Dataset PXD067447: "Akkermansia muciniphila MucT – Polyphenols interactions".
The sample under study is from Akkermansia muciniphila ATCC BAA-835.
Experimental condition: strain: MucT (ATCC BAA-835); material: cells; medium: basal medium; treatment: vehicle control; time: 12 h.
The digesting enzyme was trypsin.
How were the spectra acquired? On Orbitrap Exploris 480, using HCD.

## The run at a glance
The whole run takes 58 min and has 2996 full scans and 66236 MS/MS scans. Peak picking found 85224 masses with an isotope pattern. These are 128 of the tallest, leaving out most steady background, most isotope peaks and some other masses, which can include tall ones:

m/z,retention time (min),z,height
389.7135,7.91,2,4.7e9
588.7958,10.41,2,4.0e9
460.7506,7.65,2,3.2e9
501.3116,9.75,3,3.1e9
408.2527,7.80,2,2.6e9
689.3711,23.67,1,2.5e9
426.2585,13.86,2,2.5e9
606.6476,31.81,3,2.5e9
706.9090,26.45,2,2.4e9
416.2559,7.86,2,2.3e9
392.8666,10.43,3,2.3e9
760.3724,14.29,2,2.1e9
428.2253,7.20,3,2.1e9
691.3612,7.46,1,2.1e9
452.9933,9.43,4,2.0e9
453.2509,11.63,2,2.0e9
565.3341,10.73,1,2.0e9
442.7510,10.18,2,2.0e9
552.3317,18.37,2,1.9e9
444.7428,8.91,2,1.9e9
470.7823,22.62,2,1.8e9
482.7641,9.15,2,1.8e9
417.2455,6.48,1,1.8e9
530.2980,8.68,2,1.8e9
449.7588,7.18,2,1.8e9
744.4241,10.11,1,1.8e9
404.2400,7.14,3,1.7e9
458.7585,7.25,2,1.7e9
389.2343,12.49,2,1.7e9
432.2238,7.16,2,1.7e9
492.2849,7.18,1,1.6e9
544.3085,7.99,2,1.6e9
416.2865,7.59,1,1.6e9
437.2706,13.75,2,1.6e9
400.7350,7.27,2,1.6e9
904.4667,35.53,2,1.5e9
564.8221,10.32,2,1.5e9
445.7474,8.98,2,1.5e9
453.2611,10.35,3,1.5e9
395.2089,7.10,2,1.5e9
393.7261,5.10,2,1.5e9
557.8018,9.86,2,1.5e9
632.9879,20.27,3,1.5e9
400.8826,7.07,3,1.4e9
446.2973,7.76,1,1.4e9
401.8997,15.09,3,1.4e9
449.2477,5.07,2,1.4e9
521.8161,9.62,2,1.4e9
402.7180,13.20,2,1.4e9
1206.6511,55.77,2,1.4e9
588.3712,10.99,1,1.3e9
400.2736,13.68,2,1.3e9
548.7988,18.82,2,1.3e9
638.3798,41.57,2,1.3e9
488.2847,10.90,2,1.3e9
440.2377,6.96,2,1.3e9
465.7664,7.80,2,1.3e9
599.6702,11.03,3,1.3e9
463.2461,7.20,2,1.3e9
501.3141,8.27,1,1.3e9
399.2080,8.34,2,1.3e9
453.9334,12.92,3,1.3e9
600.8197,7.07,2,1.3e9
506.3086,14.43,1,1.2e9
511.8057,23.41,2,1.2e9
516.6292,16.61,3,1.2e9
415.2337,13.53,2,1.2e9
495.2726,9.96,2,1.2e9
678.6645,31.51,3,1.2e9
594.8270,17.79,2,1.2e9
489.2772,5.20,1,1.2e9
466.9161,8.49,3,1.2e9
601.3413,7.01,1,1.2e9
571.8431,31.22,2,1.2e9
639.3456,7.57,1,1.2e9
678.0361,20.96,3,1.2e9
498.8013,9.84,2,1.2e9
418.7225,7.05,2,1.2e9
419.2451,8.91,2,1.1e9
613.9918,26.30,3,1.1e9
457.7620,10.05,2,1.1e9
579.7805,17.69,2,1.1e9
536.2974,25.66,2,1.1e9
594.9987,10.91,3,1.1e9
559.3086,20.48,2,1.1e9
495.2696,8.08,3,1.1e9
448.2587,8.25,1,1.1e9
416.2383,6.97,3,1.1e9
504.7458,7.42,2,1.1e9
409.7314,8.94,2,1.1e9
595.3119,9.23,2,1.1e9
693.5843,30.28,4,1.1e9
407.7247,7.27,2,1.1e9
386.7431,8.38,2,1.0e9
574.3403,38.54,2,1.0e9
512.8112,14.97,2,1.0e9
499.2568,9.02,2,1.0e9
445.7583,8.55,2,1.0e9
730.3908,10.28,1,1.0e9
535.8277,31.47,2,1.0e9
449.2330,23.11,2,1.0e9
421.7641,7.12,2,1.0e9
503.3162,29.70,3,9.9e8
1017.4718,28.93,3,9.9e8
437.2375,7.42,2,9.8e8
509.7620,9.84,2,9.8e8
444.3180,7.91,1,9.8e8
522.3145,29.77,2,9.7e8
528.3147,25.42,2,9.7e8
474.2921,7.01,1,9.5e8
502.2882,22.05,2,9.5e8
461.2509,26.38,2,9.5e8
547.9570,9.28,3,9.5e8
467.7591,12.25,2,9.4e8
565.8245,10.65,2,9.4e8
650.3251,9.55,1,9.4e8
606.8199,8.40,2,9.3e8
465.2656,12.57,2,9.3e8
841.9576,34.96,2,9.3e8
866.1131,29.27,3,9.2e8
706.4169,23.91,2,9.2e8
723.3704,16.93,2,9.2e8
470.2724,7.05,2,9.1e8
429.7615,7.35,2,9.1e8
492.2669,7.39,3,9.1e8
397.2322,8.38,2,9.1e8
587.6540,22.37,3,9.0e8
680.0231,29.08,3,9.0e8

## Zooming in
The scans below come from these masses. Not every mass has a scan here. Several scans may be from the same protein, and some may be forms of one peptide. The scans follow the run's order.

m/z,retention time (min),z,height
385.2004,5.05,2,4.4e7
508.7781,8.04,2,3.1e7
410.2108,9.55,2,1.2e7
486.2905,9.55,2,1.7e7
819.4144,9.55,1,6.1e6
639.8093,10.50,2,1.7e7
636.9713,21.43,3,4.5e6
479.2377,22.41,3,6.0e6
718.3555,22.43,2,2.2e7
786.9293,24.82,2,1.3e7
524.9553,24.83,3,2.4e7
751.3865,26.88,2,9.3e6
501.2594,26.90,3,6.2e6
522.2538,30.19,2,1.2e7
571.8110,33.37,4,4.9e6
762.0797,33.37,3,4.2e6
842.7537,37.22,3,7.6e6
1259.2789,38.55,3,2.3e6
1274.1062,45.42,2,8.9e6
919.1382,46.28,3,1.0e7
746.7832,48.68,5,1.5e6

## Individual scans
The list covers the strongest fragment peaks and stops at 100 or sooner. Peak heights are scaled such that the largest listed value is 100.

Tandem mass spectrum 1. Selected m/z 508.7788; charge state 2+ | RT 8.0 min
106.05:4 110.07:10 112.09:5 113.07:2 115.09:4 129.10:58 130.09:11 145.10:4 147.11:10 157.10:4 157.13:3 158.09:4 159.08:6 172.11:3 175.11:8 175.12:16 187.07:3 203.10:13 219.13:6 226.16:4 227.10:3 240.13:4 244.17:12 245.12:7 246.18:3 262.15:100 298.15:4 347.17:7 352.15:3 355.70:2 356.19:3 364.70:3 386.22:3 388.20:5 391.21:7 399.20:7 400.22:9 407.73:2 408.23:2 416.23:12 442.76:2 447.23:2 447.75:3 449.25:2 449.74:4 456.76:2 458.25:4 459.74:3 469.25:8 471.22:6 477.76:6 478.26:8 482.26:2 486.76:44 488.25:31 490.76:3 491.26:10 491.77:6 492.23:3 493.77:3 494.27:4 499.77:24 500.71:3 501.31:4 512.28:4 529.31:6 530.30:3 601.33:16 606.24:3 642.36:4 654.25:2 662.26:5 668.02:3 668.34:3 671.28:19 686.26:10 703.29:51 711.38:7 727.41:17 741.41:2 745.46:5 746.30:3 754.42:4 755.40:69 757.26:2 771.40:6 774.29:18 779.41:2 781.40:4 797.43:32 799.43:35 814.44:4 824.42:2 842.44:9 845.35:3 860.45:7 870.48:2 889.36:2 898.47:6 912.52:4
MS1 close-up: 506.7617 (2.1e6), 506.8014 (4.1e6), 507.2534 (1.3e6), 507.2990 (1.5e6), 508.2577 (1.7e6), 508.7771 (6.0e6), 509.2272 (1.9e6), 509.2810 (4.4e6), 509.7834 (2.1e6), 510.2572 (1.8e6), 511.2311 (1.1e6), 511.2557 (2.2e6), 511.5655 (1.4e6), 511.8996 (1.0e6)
Candidates:
1) TTGRIPESR 99%
Protein: Tetratricopeptide TPR_2 repeat protein (Amuc_1716, B2UMH8)
Fragment assignments:
y2	262.15
b7	755.40
y7-NH3	797.43
y4	488.25
parent-H2O++	499.77
a7	727.41
y5	601.33
y1	175.12
b2	203.10
b4	416.23
b8	842.44
a2	175.11
b4-NH3	399.20
y2-NH3	245.12
y8-NH3	898.47
b5	529.31
int TG	159.08
y4-NH3	471.22
imm(R-NH3)	112.09
y7	814.44
y1-NH3	158.09
y8++	458.25
y8-NH3++	449.74
b5-NH3	512.28
int PE	227.10
b8-H2O	824.42
y7++	407.73
y8-H2O++	449.25

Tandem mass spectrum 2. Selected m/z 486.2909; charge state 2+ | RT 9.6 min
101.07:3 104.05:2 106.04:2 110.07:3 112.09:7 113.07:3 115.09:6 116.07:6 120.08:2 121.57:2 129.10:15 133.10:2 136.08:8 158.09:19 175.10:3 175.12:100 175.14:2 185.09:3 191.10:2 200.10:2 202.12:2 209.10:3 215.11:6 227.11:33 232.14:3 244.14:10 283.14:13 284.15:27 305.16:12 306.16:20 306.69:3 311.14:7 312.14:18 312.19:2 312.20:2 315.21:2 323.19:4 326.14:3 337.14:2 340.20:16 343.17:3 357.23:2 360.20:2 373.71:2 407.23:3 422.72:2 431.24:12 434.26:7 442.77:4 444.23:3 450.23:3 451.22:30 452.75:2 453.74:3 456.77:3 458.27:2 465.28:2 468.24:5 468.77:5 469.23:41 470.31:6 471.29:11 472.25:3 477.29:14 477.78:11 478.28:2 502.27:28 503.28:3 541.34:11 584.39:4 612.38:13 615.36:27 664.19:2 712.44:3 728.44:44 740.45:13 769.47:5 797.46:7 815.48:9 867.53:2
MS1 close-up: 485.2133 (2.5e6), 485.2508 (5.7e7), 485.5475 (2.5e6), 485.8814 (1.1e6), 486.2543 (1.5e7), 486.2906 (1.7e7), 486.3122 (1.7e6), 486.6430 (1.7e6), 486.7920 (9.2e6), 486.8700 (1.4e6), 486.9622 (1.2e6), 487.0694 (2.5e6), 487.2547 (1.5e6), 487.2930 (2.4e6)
Candidates:
1) SRLLAAQGR 99%
Protein: Tetratricopeptide TPR_2 repeat protein (Amuc_1716, B2UMH8)
Fragment assignments:
y1	175.12
y7	728.44
b2-NH3	227.11
y5	502.27
y6	615.36
y1-NH3	158.09
b3-NH3	340.20
parent-H2O++	477.29
b6	612.38
b7	740.45
y4	431.24
b5	541.34
parent-NH3++	477.78
b2	244.14
imm(R-NH3)	112.09
b8	797.46
y8-NH3++	434.26
b4	470.31
y2-NH3	215.11
a8	769.47
a6	584.39
y8++	442.77
imm(Q)	101.07
a7	712.44
y3-NH3	343.17
b6++	306.69
y2	232.14
b3	357.23
int AQ	200.10
y3	360.20

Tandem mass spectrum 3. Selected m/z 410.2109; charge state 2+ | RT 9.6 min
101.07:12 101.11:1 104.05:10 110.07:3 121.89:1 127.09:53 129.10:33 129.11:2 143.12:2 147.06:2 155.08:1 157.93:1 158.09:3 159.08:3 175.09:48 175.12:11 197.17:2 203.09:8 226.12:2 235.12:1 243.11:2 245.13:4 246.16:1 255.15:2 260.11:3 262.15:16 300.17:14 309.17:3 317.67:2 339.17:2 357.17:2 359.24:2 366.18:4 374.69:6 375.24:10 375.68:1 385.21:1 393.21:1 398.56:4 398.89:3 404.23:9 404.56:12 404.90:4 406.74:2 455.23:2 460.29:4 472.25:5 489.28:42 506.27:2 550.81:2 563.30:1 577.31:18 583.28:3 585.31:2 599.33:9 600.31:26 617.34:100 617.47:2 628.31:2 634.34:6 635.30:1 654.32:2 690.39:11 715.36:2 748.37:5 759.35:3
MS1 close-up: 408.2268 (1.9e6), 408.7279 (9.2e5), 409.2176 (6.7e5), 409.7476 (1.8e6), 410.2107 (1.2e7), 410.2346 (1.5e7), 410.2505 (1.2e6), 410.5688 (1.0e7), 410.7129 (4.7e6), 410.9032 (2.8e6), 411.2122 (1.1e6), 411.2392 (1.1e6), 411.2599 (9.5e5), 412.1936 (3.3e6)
Candidates:
1) AMQNLSR 99%
Protein: Tetratricopeptide TPR_2 repeat protein (Amuc_1716, B2UMH8)
Fragment assignments:
y5	617.34
a2	175.09
y4	489.28
y5-NH3	600.31
y2	262.15
y5-H2O++	300.17
imm(Q)	101.07
y1	175.12
imm(M)	104.05
y3	375.24
y5-H2O	599.33
b2	203.09
y6++	374.69
y6	748.37
y4-NH3	472.25
y6-NH3++	366.18
y2-NH3	245.13
y5++	309.17
int MQ	260.11
y1-NH3	158.09
imm(R)	129.11
int QN	243.11

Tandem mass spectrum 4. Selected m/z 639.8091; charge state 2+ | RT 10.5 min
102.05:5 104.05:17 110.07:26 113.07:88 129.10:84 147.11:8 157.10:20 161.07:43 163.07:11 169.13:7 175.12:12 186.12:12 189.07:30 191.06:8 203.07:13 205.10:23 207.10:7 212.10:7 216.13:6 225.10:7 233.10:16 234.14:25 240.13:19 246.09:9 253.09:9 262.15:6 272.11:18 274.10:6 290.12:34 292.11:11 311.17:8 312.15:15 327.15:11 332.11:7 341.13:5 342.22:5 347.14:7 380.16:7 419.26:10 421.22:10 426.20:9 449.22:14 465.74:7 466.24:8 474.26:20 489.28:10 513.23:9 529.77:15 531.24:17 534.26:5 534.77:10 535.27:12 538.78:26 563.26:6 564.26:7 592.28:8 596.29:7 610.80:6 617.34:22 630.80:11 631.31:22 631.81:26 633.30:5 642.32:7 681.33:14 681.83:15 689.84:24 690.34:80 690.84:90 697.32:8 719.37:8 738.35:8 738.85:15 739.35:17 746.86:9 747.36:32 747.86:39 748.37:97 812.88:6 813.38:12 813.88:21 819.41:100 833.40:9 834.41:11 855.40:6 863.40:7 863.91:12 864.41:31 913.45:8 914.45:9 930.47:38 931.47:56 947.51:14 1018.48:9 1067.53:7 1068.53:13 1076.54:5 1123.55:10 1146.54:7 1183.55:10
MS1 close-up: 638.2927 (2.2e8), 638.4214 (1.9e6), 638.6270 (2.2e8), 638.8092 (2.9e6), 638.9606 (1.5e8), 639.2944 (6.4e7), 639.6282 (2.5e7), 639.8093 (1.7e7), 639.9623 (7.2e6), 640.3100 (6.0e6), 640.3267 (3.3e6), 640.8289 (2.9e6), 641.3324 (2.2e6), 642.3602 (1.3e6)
Compared with scan 3, this peptide measures about 459.20 Da heavier. Shared peaks include that scan's y1, y2, y4, y5 and y6. Moved by the same mass, divided by the ion's charge: scan 3's y5++ to 538.78 (y9++ here).
Candidates:
1) SDEKAMQNLSR 99%
Protein: Tetratricopeptide TPR_2 repeat protein (Amuc_1716, B2UMH8)
Fragment assignments:
y7	819.41
y6	748.37
y9++	538.78
y5	617.34
y8++	474.26
imm(M)	104.05
b5	531.24
y9-H2O++	529.77
y8	947.51
b2	203.07
y1	175.12
parent-H2O++	630.80
y4	489.28
b5-H2O	513.23
y8-NH3++ M+1	466.24
y8-NH3++	465.74
b3	332.11
y10++	596.29
y2	262.15
y9	1076.54
imm(E)	102.05
Likely also present: GMTMNPVDHPNGGGEGKSK, charge 3, m/z 638.29; its peaks: y1 147.11, b2 189.07, y2 234.14, b3 290.12, y4 419.26, y8 719.37, y9 833.40, y10 930.47, y11 1067.53

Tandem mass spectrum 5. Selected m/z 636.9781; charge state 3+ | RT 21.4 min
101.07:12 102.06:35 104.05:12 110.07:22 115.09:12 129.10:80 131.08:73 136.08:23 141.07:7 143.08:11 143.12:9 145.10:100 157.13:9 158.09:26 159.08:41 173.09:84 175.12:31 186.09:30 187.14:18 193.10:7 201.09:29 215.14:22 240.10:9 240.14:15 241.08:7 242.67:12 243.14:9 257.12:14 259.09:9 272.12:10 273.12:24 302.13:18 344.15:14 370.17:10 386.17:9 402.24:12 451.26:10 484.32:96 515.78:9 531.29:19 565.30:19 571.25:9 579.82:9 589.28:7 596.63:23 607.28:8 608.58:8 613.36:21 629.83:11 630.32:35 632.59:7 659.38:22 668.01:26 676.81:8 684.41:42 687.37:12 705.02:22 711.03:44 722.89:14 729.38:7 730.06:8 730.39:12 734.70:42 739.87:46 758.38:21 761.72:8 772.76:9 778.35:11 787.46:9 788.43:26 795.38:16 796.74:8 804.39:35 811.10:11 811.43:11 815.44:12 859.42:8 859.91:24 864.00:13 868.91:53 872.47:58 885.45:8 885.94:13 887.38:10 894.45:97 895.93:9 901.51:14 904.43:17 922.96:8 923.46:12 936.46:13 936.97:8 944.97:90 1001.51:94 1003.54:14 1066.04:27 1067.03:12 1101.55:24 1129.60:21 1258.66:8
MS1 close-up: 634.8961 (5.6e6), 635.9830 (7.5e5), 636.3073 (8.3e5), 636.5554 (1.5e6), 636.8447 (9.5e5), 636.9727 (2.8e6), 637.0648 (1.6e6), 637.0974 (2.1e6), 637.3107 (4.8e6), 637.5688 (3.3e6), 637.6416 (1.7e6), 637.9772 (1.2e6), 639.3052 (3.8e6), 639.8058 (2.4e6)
Candidates:
1) TAEEGYEKEGMAEPLVR 90%
Protein: Tetratricopeptide TPR_2 repeat protein (Amuc_1716, B2UMH8)
Fragment assignments:
a2	145.10
y4	484.32
y9	1001.51
b2	173.09
y8	872.47
y15++	868.91
y13++	739.87
y6	684.41
y14++	804.39
imm(E)	102.06
y1	175.12
y1-NH3	158.09
y15-H2O++	859.91
imm(Y)	136.08
y5	613.36
y10	1129.60
y10++	565.30
b3	302.13
y16++	904.43
y14-H2O++	795.38
y4++	242.67
y7	815.44
imm(M)	104.05
y11++	629.83
y11	1258.66
Likely also present: SANAAEITPSRSSNEELEKELNR, charge 4, m/z 637.07; its peaks: b2 159.08, b3 273.12, b4 344.15, y3 402.24, y4 531.29, y5 659.38, y6 788.43, y7 901.51

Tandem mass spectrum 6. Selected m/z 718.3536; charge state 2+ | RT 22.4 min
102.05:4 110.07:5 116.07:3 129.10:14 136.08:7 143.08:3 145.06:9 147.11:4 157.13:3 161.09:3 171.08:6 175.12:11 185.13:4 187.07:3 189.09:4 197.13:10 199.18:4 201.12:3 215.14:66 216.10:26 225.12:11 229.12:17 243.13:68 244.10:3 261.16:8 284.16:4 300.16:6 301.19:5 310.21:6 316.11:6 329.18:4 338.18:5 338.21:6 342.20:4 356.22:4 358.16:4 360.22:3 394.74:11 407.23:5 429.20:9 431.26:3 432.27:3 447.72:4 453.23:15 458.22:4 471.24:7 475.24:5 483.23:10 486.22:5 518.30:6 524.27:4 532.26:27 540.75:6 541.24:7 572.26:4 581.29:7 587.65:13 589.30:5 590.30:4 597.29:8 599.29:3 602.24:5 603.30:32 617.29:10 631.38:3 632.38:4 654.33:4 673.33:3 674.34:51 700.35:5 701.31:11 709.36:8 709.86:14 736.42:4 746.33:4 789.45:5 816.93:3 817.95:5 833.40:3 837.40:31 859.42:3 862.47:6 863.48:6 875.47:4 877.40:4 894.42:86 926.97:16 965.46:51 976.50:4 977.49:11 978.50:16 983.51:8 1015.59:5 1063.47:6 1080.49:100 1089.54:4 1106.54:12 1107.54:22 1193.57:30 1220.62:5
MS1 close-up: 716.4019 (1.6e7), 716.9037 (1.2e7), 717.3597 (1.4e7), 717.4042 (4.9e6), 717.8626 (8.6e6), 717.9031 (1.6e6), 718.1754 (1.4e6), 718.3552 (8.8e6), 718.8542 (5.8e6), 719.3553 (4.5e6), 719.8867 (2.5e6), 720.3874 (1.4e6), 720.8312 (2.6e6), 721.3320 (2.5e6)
Candidates:
1) ELIDAGYAAGHYR 99%
Protein: Tetratricopeptide TPR_2 repeat protein (Amuc_1716, B2UMH8)
Fragment assignments:
y10	1080.49
y8	894.42
b2	243.13
a2	215.14
y6	674.34
y9	965.46
y5	603.30
y7	837.40
y11	1193.57
y4	532.26
int ID	229.12
b4-H2O	453.23
b2-H2O	225.12
y1	175.12
y9++	483.23
y11++	597.29
imm(Y)	136.08
b6-H2O	581.29
b4	471.24
int IDA	300.16
y10++	540.75
y10-NH3	1063.47
b3-H2O	338.21
imm(H)	110.07
y2	338.18
y3	475.24
b5-H2O	524.27
int LID	342.20
y8++	447.72
y8-NH3	877.40
b3	356.22
a1	102.05
int DA	187.07
int ID-CO	201.12
b8	833.40
int AA	143.08
Likely also present: SGALEDTELSAVNK, charge 2, m/z 717.36; its peaks: b2 145.06, y1 147.11, b3 216.10, y2 261.16, b4 329.18, y3 360.22, y4 431.26, b5 458.22, y6 631.38, y9 976.50

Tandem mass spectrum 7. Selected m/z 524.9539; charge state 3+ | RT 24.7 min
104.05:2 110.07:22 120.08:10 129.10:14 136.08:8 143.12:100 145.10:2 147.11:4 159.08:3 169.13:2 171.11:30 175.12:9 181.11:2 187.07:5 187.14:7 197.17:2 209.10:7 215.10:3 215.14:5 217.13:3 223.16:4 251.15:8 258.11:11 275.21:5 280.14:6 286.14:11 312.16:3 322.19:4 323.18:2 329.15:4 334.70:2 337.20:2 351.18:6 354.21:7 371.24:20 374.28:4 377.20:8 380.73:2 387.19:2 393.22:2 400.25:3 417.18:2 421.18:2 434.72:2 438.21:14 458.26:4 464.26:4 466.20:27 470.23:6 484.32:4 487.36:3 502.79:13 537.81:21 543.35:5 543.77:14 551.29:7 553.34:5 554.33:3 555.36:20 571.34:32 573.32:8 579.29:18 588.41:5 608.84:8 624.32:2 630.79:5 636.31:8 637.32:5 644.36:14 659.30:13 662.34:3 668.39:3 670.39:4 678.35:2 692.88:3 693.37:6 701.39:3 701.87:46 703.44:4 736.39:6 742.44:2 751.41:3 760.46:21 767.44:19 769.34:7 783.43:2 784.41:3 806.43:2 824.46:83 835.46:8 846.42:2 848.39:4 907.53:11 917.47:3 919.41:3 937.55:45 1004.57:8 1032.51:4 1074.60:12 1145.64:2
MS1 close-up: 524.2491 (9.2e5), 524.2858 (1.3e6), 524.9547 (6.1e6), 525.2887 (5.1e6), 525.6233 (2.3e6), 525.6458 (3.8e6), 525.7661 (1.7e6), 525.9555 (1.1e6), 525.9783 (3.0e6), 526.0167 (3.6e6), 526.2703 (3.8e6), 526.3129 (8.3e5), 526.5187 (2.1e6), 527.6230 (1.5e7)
Candidates:
1) AVDAAAHLGPDALPVR 99%
Protein: Tetratricopeptide TPR_2 repeat protein (Amuc_1716, B2UMH8)
Fragment assignments:
a2	143.12
y8	824.46
y14++	701.87
y9	937.55
b2	171.11
imm(H)	110.07
y10++	537.81
y5	555.36
y3	371.24
y7	767.44
y13++	644.36
y10	1074.60
b3	286.14
int DAA	258.11
y1	175.12
y11++	573.32
y12++	608.84
b7	636.31
int HL	251.15
int AH	209.10
y3-NH3	354.21
int AAH	280.14
int AAAH	351.18
y14-NH3++	693.37
int DA	187.07
int AHL	322.19
int DAAA	329.15
y4	484.32
int HL-CO	223.16
y6	670.39
y14-H2O++	692.88
int VD	215.10
y15++	751.41
int DA-CO	159.08
y11	1145.64
int AH-CO	181.11
int AAHL	393.22
Likely also present: KIESLPFGDTIVKK, charge 3, m/z 525.64; its peaks: y1 147.11, y2 275.21, y3 374.28, b4 458.26, y4 487.36, b5 571.34, y5 588.41, y6 703.44, y7 760.46, y8 907.53, y9 1004.57

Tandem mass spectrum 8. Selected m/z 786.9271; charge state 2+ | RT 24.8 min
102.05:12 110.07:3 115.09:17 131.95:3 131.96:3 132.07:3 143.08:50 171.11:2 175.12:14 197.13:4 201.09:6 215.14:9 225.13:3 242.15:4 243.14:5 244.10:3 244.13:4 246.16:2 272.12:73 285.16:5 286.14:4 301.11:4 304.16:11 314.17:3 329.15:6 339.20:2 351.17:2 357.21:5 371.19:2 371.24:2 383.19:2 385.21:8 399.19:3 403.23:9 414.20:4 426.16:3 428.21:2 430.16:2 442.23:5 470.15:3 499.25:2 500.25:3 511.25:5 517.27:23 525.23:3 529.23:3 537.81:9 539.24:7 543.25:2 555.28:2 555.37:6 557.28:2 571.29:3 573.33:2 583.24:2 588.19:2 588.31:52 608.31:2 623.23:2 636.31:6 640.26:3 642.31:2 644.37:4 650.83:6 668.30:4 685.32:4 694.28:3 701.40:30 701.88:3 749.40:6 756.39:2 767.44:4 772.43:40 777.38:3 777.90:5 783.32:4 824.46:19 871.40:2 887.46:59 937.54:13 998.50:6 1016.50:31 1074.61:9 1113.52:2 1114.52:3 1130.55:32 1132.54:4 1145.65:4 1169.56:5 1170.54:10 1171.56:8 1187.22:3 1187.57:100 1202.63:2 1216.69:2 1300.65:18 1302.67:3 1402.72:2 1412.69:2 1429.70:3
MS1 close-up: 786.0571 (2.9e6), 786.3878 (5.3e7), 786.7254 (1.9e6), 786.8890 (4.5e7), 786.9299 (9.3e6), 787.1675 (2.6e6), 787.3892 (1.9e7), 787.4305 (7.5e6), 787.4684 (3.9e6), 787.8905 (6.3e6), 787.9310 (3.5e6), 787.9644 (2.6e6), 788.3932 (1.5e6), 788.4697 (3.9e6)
Same neutral mass as scan 7, in a different charge state and at about the same time. Recurring here: scan 7's y7, y8, y9, y10, y10++, y11, y11++ and y14++.
Candidates:
1) AVDAAAHLGPDALPVR 90%
Protein: Tetratricopeptide TPR_2 repeat protein (Amuc_1716, B2UMH8)
Fragment assignments:
y8	824.46
y1	175.12
y9	937.54
y10++	537.81
y10	1074.61
b7	636.31
y5	555.37
b8	749.40
y7	767.44
y11	1145.65
b3	286.14
imm(H)	110.07
y14++	701.88
b5	428.21
y11++	573.33
y3	371.24
b6	499.25
b2	171.11
b13	1202.63
y12	1216.69
Likely also present: AAELGNEDALANVER, charge 2, m/z 786.39; its peaks: b2 143.08, b3 272.12, y2 304.16, b4 385.21, y3 403.23, b5 442.23, y4 517.27, y5 588.31, b7 685.32, y6 701.40, y7 772.43, y8 887.46, y9 1016.50, y10 1130.55, y11 1187.57, y12 1300.65, y13 1429.70

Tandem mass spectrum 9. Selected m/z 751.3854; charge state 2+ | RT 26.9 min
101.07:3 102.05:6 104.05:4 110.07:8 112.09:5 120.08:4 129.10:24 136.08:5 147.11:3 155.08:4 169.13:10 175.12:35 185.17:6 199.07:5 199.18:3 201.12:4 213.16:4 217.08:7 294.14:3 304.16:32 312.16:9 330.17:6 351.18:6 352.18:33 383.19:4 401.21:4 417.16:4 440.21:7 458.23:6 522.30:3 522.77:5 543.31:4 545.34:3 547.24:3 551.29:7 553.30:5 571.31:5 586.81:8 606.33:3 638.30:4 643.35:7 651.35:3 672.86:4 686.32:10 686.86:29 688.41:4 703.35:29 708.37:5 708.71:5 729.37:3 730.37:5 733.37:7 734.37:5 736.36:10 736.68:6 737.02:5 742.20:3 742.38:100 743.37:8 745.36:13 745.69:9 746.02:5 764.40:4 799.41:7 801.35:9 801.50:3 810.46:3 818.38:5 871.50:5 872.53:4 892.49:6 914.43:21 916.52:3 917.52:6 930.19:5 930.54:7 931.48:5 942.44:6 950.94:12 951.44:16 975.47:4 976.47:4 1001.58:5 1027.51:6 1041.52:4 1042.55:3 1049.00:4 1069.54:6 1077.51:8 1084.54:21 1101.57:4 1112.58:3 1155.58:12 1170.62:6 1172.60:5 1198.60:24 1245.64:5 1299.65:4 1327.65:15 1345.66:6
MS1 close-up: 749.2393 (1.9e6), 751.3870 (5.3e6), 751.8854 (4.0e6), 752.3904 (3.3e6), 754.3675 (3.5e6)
Candidates:
1) ESLAGILDNREER 99%
Protein: Tetratricopeptide TPR_2 repeat protein (Amuc_1716, B2UMH8)
Fragment assignments:
parent-H2O++	742.38
y1	175.12
y2	304.16
y12++	686.86
y5	703.35
b11	1198.60
y7-NH3	914.43
y9-NH3	1084.54
b12	1327.65
y10-NH3	1155.58
y5-NH3	686.32
y6-NH3	801.35
b3-H2O	312.16
y10++	586.81
b2	217.08
b5-H2O	440.21
b8	799.41
y9++	551.29
y11++	643.35
a1	102.05
b5	458.23
y8-NH3	1027.51
b3	330.17
b6-H2O	553.30
y6	818.38
y8++	522.77
imm(R-NH3)	112.09
b6	571.31
y10	1172.60
b2-H2O	199.07
a6	543.31
int SL	201.12
b4-H2O	383.19
y9	1101.57
b4	401.21
a12	1299.65

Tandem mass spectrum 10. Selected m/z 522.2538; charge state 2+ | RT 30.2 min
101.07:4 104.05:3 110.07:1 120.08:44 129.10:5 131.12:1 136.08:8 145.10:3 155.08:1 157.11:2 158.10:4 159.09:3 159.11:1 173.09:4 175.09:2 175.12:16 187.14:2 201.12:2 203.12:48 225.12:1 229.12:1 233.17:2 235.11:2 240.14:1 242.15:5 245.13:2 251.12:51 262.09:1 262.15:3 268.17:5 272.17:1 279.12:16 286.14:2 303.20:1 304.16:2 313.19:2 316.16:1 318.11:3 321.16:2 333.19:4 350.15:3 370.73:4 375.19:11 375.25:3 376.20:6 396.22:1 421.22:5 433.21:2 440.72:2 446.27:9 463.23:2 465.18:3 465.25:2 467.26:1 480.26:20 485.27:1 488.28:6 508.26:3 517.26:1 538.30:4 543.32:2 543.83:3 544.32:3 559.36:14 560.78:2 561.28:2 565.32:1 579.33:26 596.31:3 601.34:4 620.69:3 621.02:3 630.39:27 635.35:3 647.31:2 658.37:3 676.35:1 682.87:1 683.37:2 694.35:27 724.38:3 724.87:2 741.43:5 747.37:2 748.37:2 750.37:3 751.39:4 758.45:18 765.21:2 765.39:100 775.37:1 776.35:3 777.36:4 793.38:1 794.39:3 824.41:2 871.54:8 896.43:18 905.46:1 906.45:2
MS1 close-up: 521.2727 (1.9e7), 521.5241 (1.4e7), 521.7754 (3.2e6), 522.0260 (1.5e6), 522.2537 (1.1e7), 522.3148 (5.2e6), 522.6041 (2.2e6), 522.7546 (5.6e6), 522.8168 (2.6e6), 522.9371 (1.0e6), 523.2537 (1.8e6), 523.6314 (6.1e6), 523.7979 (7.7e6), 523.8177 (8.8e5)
Candidates:
1) FMADVFASR 99%
Protein: Tetratricopeptide TPR_2 repeat protein (Amuc_1716, B2UMH8)
Fragment assignments:
y7	765.39
a2	251.12
imm(F)	120.08
y6	694.35
y5	579.33
y4	480.26
y8	896.43
b2	279.12
y1	175.12
y3	333.19
y1-NH3	158.10
int MAD	318.11
y2	262.15
imm(M)	104.05
b4	465.18
b3	350.15
int ADV	286.14
y2-NH3	245.13
y4-NH3	463.23
int ADVF	433.21
y1-H2O	157.11
y3-NH3	316.16
Likely also present: RYTPEEKQSVLDFIAER, charge 4, m/z 521.02; its peaks: y2 304.16, b3 421.22, y4 488.28, y5 635.35, b5 647.31, y6 750.37, b6 776.35

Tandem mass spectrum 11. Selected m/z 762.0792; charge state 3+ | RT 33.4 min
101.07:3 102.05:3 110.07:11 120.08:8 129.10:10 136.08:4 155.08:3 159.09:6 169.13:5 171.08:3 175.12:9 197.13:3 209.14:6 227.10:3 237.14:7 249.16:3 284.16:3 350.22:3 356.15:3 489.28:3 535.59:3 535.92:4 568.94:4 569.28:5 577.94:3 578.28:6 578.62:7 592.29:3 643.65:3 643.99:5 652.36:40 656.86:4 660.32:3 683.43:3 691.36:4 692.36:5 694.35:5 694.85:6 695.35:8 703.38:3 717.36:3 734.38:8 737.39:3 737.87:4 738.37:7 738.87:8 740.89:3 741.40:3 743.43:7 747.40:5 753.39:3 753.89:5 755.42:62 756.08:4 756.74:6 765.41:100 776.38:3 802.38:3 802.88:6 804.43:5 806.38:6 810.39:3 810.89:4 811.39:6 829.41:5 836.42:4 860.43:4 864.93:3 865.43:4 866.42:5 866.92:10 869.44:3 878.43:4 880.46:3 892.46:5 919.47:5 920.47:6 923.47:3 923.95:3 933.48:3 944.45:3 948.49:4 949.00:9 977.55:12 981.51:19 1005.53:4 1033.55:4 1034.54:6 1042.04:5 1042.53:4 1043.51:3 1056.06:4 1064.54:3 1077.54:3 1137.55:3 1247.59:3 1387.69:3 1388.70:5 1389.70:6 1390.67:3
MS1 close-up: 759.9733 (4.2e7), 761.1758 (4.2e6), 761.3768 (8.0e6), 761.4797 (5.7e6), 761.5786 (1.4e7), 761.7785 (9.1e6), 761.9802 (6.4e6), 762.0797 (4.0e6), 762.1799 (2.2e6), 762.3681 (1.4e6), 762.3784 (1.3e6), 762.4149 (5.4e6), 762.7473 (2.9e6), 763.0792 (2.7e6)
Candidates:
1) LAWIRDPELRTETAWGLTR 90%
Protein: Tetratricopeptide TPR_2 repeat protein (Amuc_1716, B2UMH8)
Fragment assignments:
y13++	765.41
b6	755.42
y11++	652.36
b8	981.51
y1	175.12
y16-NH3++	949.00
imm(W)	159.09
y15-NH3++	892.46
y17-NH3++	1042.04
y7	804.43
parent-H2O+++	756.08
b16++	948.49
y18-NH3++	1077.54
imm(E)	102.05
b12++	740.89
int PE	227.10
y8	933.48
y6	703.38
Likely also present: HVIVHEDDHVHLGDQLTEGPVSPEEILDVCGKER, charge 5, m/z 761.17; its peaks: b2 237.14, b3 350.22, y4 489.28, y6 691.36, y7 806.38, y8 919.47, y12 1387.69

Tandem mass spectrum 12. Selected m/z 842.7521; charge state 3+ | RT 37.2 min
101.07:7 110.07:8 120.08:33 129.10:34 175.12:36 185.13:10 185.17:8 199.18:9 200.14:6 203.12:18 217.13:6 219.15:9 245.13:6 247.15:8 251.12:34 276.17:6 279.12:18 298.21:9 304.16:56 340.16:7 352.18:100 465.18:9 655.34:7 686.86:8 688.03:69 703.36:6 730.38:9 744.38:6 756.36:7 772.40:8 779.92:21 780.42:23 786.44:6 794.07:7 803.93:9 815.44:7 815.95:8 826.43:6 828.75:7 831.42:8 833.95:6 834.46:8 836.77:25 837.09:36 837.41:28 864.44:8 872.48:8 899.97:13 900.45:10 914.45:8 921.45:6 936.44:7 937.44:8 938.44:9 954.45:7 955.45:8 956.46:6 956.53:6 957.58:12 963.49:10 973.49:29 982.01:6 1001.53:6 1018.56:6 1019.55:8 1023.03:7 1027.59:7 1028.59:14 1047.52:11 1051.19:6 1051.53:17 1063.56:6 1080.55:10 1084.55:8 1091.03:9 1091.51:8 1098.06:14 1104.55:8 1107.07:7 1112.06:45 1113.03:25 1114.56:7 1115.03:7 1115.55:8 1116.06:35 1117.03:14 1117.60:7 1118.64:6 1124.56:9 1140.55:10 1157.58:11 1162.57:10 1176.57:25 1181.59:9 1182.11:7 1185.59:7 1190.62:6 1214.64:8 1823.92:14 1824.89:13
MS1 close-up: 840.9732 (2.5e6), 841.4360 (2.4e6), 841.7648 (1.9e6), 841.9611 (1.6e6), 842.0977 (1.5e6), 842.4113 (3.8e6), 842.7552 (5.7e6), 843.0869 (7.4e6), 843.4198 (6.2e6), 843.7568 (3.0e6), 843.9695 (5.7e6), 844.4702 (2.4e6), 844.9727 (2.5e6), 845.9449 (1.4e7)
Compared with scan 9, this peptide measures about 1024.48 Da heavier. The peaks in common include scan 9's y1, y2, y5 and y12++. Shifted by that mass: scan 9's b8 to 1823.92 (b17 here).
Candidates:
1) FMADVFASRESLAGILDNREER 90%
Protein: Tetratricopeptide TPR_2 repeat protein (Amuc_1716, B2UMH8)
Fragment assignments:
y5++	352.18
y2	304.16
b20++	1112.06
y1	175.12
y20-NH3++	1116.06
a2	251.12
imm(F)	120.08
y17-NH3++	973.49
b21++	1176.57
b2	279.12
b17	1823.92
y16-NH3++	899.97
b19++	1047.52
y19-NH3++	1080.55
y20++	1124.56
b4	465.18
y21-NH3++	1181.59
y12++	686.86
y20-H2O++	1115.55
y15-NH3++	864.44
y7-NH3	914.45
y9-NH3	1084.55
y18-NH3++	1023.03
y17++	982.01
y5	703.36

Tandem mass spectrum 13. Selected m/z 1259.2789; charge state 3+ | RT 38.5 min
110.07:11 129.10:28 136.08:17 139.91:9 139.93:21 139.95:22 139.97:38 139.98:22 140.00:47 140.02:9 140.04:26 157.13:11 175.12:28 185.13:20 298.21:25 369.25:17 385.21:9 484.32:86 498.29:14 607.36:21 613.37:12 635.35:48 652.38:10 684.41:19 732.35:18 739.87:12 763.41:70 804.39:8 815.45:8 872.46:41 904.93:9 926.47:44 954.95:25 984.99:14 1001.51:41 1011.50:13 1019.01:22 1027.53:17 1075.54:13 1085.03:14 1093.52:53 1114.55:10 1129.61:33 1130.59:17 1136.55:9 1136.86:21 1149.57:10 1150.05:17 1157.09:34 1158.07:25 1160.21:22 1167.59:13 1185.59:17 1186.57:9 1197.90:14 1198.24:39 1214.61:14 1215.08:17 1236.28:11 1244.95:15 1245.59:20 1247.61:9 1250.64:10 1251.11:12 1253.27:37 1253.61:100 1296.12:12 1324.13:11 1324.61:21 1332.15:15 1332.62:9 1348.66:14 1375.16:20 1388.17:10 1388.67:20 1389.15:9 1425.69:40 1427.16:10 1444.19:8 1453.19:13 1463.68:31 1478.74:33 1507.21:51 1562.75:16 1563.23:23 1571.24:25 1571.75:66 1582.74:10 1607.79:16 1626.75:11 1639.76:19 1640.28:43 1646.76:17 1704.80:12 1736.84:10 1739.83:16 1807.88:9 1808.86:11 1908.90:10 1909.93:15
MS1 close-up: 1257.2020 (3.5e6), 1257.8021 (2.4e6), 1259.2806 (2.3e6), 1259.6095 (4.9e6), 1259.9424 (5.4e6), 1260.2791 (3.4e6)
Against scan 5, the neutral mass is about 1866.90 Da heavier. Shared peaks include that scan's y5, y6, y7, y8, y9, y10, y13++ and y14++.
Candidates:
1) ALLAEHQYTSAYDYLKTAEEGYEKEGMAEPLVR 99%
Protein: Tetratricopeptide TPR_2 repeat protein (Amuc_1716, B2UMH8)
Fragment assignments:
parent-NH3+++	1253.61
y4	484.32
b7	763.41
y27++ M+1	1571.75
y26++	1507.21
b6	635.35
b8	926.47
y9	1001.51
y8	872.46
y25++	1425.69
y31+++ M+1	1198.24
parent-H2O+++	1253.27
y20++	1157.09
y10	1129.61
y13	1478.74
b13	1463.68
y1	175.12
b3	298.21
y27++	1571.24
y17++	954.95
y18++	1019.01
y30+++	1160.21
a6	607.36
y24++	1375.16
b24++ M+1	1388.67
b2	185.13
y6	684.41
y28++	1639.76
b13++	732.35
b11	1185.59
b29++	1646.76
b4	369.25
b9	1027.53
imm(Y)	136.08
b15	1739.83
y14	1607.79
y27-NH3++	1562.75
b12	1348.66
y31+++	1197.90
b19++	1085.03
y21++	1214.61
b5	498.29
b17++	984.99
b11-H2O	1167.59
y19++	1075.54
b18-H2O++	1011.50
y13++	739.87
y22++	1296.12
y5	613.37
imm(H)	110.07
b14	1626.75
b23++	1324.13
a2	157.13
b24++	1388.17
y15	1736.84
b20++	1149.57
b10	1114.55
y17	1908.90
y16	1807.88
b25-NH3++	1444.19
y14++	804.39
y7	815.45

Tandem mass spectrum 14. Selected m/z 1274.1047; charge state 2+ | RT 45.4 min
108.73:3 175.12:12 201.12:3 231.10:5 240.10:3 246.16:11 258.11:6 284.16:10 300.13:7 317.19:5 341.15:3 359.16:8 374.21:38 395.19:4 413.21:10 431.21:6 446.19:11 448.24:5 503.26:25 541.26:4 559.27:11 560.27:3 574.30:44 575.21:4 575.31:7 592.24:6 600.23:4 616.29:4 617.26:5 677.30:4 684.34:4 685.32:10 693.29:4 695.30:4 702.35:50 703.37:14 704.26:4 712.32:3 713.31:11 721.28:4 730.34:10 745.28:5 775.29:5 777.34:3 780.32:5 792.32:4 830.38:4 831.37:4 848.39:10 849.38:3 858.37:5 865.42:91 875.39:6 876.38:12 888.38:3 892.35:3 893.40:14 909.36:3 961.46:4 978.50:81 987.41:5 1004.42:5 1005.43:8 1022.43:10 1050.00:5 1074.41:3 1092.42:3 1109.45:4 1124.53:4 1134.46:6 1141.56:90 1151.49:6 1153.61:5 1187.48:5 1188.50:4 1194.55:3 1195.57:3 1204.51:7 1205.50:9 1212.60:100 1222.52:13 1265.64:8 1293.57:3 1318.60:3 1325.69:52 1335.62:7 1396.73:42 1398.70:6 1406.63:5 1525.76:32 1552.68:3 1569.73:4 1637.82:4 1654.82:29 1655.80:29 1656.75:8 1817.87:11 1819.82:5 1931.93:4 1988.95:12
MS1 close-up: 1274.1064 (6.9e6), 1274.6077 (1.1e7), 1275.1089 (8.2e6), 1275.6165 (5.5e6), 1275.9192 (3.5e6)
Candidates:
1) ISTEQGNYEEALAYLYQAEGAAR 99%
Protein: Tetratricopeptide TPR_2 repeat protein (Amuc_1716, B2UMH8)
Fragment assignments:
y11	1212.60
y8	865.42
y10	1141.56
y9	978.50
y12	1325.69
y7	702.35
y6	574.30
y13	1396.73
y4	374.21
y14	1525.76
y15	1654.82
y5	503.26
b8	893.40
b11	1222.52
y1	175.12
y18	1988.95
b8-NH3	876.38
y16	1817.87
int STEQ	446.19
y2	246.16
b5	559.27
b7-NH3	713.31
y8-NH3	848.39
b7	730.34
y7-NH3	685.32
b3-H2O	284.16
b4-H2O	413.21
b11-NH3	1205.50
int TEQ	359.16
b11-H2O	1204.51
int EQ	258.11
b10-NH3	1134.46
b4	431.21
b10	1151.49
b8-H2O	875.39
b13	1406.63
int TE	231.10
y19-H2O++	1050.00
y3	317.19
y17	1931.93
b6	616.29
b5-H2O	541.26
y7-H2O	684.34
y10-NH3	1124.53
y9-NH3	961.46
b7-H2O	712.32
b14-NH3	1552.68
int EQ-H2O	240.10
b2	201.12
y11-NH3	1195.57
int TEQ-H2O	341.15

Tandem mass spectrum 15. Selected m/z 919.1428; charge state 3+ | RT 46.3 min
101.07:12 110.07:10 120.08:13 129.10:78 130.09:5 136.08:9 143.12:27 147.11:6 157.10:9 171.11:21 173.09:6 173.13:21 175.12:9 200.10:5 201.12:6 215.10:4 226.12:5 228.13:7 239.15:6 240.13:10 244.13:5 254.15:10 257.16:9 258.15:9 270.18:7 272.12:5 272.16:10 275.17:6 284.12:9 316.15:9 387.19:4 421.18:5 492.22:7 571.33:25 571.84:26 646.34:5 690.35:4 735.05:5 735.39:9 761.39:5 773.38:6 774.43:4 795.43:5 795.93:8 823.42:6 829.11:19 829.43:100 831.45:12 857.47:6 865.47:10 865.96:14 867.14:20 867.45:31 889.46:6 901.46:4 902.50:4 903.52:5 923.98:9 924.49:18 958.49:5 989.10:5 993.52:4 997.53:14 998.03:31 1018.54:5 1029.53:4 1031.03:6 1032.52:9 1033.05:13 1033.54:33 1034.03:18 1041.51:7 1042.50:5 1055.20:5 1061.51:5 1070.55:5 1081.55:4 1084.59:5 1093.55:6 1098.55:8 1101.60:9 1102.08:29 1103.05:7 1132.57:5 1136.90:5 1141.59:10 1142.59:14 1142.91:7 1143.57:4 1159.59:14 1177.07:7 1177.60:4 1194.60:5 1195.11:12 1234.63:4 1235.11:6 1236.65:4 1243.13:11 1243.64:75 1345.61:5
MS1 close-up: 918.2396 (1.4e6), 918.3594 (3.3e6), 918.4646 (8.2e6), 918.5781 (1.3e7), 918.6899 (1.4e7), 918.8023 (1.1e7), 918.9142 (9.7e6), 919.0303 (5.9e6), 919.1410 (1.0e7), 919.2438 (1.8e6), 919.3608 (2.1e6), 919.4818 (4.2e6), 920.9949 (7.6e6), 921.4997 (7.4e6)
Candidates:
1) GVLPADHAFWAGLYDQRGWVN[Deamidated]ILR 45%
2) GVLPADHAFWAGLYDQ[Deamidated]RGWVNILR 40%
3) anything else 15%
Protein: Tetratricopeptide TPR_2 repeat protein (Amuc_1716, B2UMH8)
Fragment assignments (best match):
y21+++	829.43
a2	129.10
y21++	1243.64
y17++	1033.54
y16++	998.03
y18++	1102.08
y9++	571.84
y15++	924.49
y19++	1159.59
imm(F)	120.08
y20++	1195.11
imm(Q)	101.07
y14++	831.45
imm(H)	110.07
imm(Y)	136.08
b2	157.10
y1	175.12
y13++	795.93
b3	270.18
y18-NH3++	1093.55
y21-NH3++	1235.11
b8	761.39
int PADH	421.18
b22++	1234.63
b7	690.35

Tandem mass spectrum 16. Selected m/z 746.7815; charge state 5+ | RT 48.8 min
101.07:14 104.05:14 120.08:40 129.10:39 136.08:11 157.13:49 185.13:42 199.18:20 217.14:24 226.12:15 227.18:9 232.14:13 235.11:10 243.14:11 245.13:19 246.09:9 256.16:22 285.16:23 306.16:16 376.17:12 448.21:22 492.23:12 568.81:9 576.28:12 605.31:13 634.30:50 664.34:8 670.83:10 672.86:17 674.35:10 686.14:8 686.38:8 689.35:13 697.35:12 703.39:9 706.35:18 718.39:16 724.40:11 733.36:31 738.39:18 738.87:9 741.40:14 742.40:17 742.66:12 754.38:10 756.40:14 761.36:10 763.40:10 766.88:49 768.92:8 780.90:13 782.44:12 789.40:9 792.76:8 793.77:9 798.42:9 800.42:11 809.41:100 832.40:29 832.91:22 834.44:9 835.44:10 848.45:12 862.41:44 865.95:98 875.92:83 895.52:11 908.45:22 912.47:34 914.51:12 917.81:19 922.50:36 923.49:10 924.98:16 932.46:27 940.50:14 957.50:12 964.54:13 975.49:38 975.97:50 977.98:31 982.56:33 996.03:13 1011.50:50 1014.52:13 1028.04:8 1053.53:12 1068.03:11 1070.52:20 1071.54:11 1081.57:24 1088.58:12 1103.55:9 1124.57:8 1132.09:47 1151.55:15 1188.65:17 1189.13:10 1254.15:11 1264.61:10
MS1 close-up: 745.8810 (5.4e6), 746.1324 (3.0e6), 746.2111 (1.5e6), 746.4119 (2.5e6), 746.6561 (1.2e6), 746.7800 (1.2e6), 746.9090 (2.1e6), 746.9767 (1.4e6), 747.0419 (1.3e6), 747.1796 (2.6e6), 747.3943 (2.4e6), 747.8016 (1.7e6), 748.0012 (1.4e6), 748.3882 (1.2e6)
Candidates:
1) ALALCPQPDKTTGDLALASISMGEAMLEAGRKDEAR 90%
Protein: Tetratricopeptide TPR_2 repeat protein (Amuc_1716, B2UMH8)
Fragment assignments:
y16++	875.92
y18++	975.97
y19++	1011.50
y14++	766.88
a2	157.13
b2	185.13
y15++	832.40
y17++	932.46
b3	256.16
b14++	706.35
b19-H2O++	924.98
imm(Q)	101.07
imm(M)	104.05
b14-H2O++	697.35
y20++	1068.03
b15-NH3++	754.38
b16-H2O++	789.40
b16++	798.42
y21++	1103.55
Likely also present: VGQMTDYDKLILEVWTDGR, charge 3, m/z 747.04; its peaks: y2 232.14, b3 285.16, y5 634.30, y6 733.36, y8 975.49, y9 1088.58, b10 1151.55

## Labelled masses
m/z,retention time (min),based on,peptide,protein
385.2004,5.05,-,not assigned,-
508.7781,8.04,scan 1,TTGRIPESR,Tetratricopeptide TPR_2 repeat protein (B2UMH8)
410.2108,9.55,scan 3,AMQNLSR,Tetratricopeptide TPR_2 repeat protein (B2UMH8)
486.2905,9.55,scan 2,SRLLAAQGR,Tetratricopeptide TPR_2 repeat protein (B2UMH8)
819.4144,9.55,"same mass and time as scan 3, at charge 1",AMQNLSR,Tetratricopeptide TPR_2 repeat protein (B2UMH8)
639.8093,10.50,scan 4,SDEKAMQNLSR,Tetratricopeptide TPR_2 repeat protein (B2UMH8)
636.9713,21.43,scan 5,TAEEGYEKEGMAEPLVR,Tetratricopeptide TPR_2 repeat protein (B2UMH8)
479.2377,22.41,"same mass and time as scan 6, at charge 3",ELIDAGYAAGHYR,Tetratricopeptide TPR_2 repeat protein (B2UMH8)
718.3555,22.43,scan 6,ELIDAGYAAGHYR,Tetratricopeptide TPR_2 repeat protein (B2UMH8)
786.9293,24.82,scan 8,AVDAAAHLGPDALPVR,Tetratricopeptide TPR_2 repeat protein (B2UMH8)
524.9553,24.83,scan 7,AVDAAAHLGPDALPVR,Tetratricopeptide TPR_2 repeat protein (B2UMH8)
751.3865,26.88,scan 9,ESLAGILDNREER,Tetratricopeptide TPR_2 repeat protein (B2UMH8)
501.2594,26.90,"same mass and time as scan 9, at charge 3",ESLAGILDNREER,Tetratricopeptide TPR_2 repeat protein (B2UMH8)
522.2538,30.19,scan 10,FMADVFASR,Tetratricopeptide TPR_2 repeat protein (B2UMH8)
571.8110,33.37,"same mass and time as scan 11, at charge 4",LAWIRDPELRTETAWGLTR,Tetratricopeptide TPR_2 repeat protein (B2UMH8)
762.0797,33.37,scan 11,LAWIRDPELRTETAWGLTR,Tetratricopeptide TPR_2 repeat protein (B2UMH8)
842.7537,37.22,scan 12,FMADVFASRESLAGILDNREER,Tetratricopeptide TPR_2 repeat protein (B2UMH8)
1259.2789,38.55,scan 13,ALLAEHQYTSAYDYLKTAEEGYEKEGMAEPLVR,Tetratricopeptide TPR_2 repeat protein (B2UMH8)
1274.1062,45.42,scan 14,ISTEQGNYEEALAYLYQAEGAAR,Tetratricopeptide TPR_2 repeat protein (B2UMH8)
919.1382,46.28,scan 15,GVLPADHAFWAGLYDQRGWVN[Deamidated]ILR (site uncertain),Tetratricopeptide TPR_2 repeat protein (B2UMH8)
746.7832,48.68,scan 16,ALALCPQPDKTTGDLALASISMGEAMLEAGRKDEAR,Tetratricopeptide TPR_2 repeat protein (B2UMH8)

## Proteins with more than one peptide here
- Scans 1, 2, 3, 4, 5, 6, 7, 8, 9, 10, 11, 12, 13, 14, 15 and 16: 15 peptides of Tetratricopeptide TPR_2 repeat protein (Amuc_1716, B2UMH8). These scans cover residues 57-108, 125-137, 149-181, 206-230, 234-242, 248-283 and 313-359 of its 555 residues.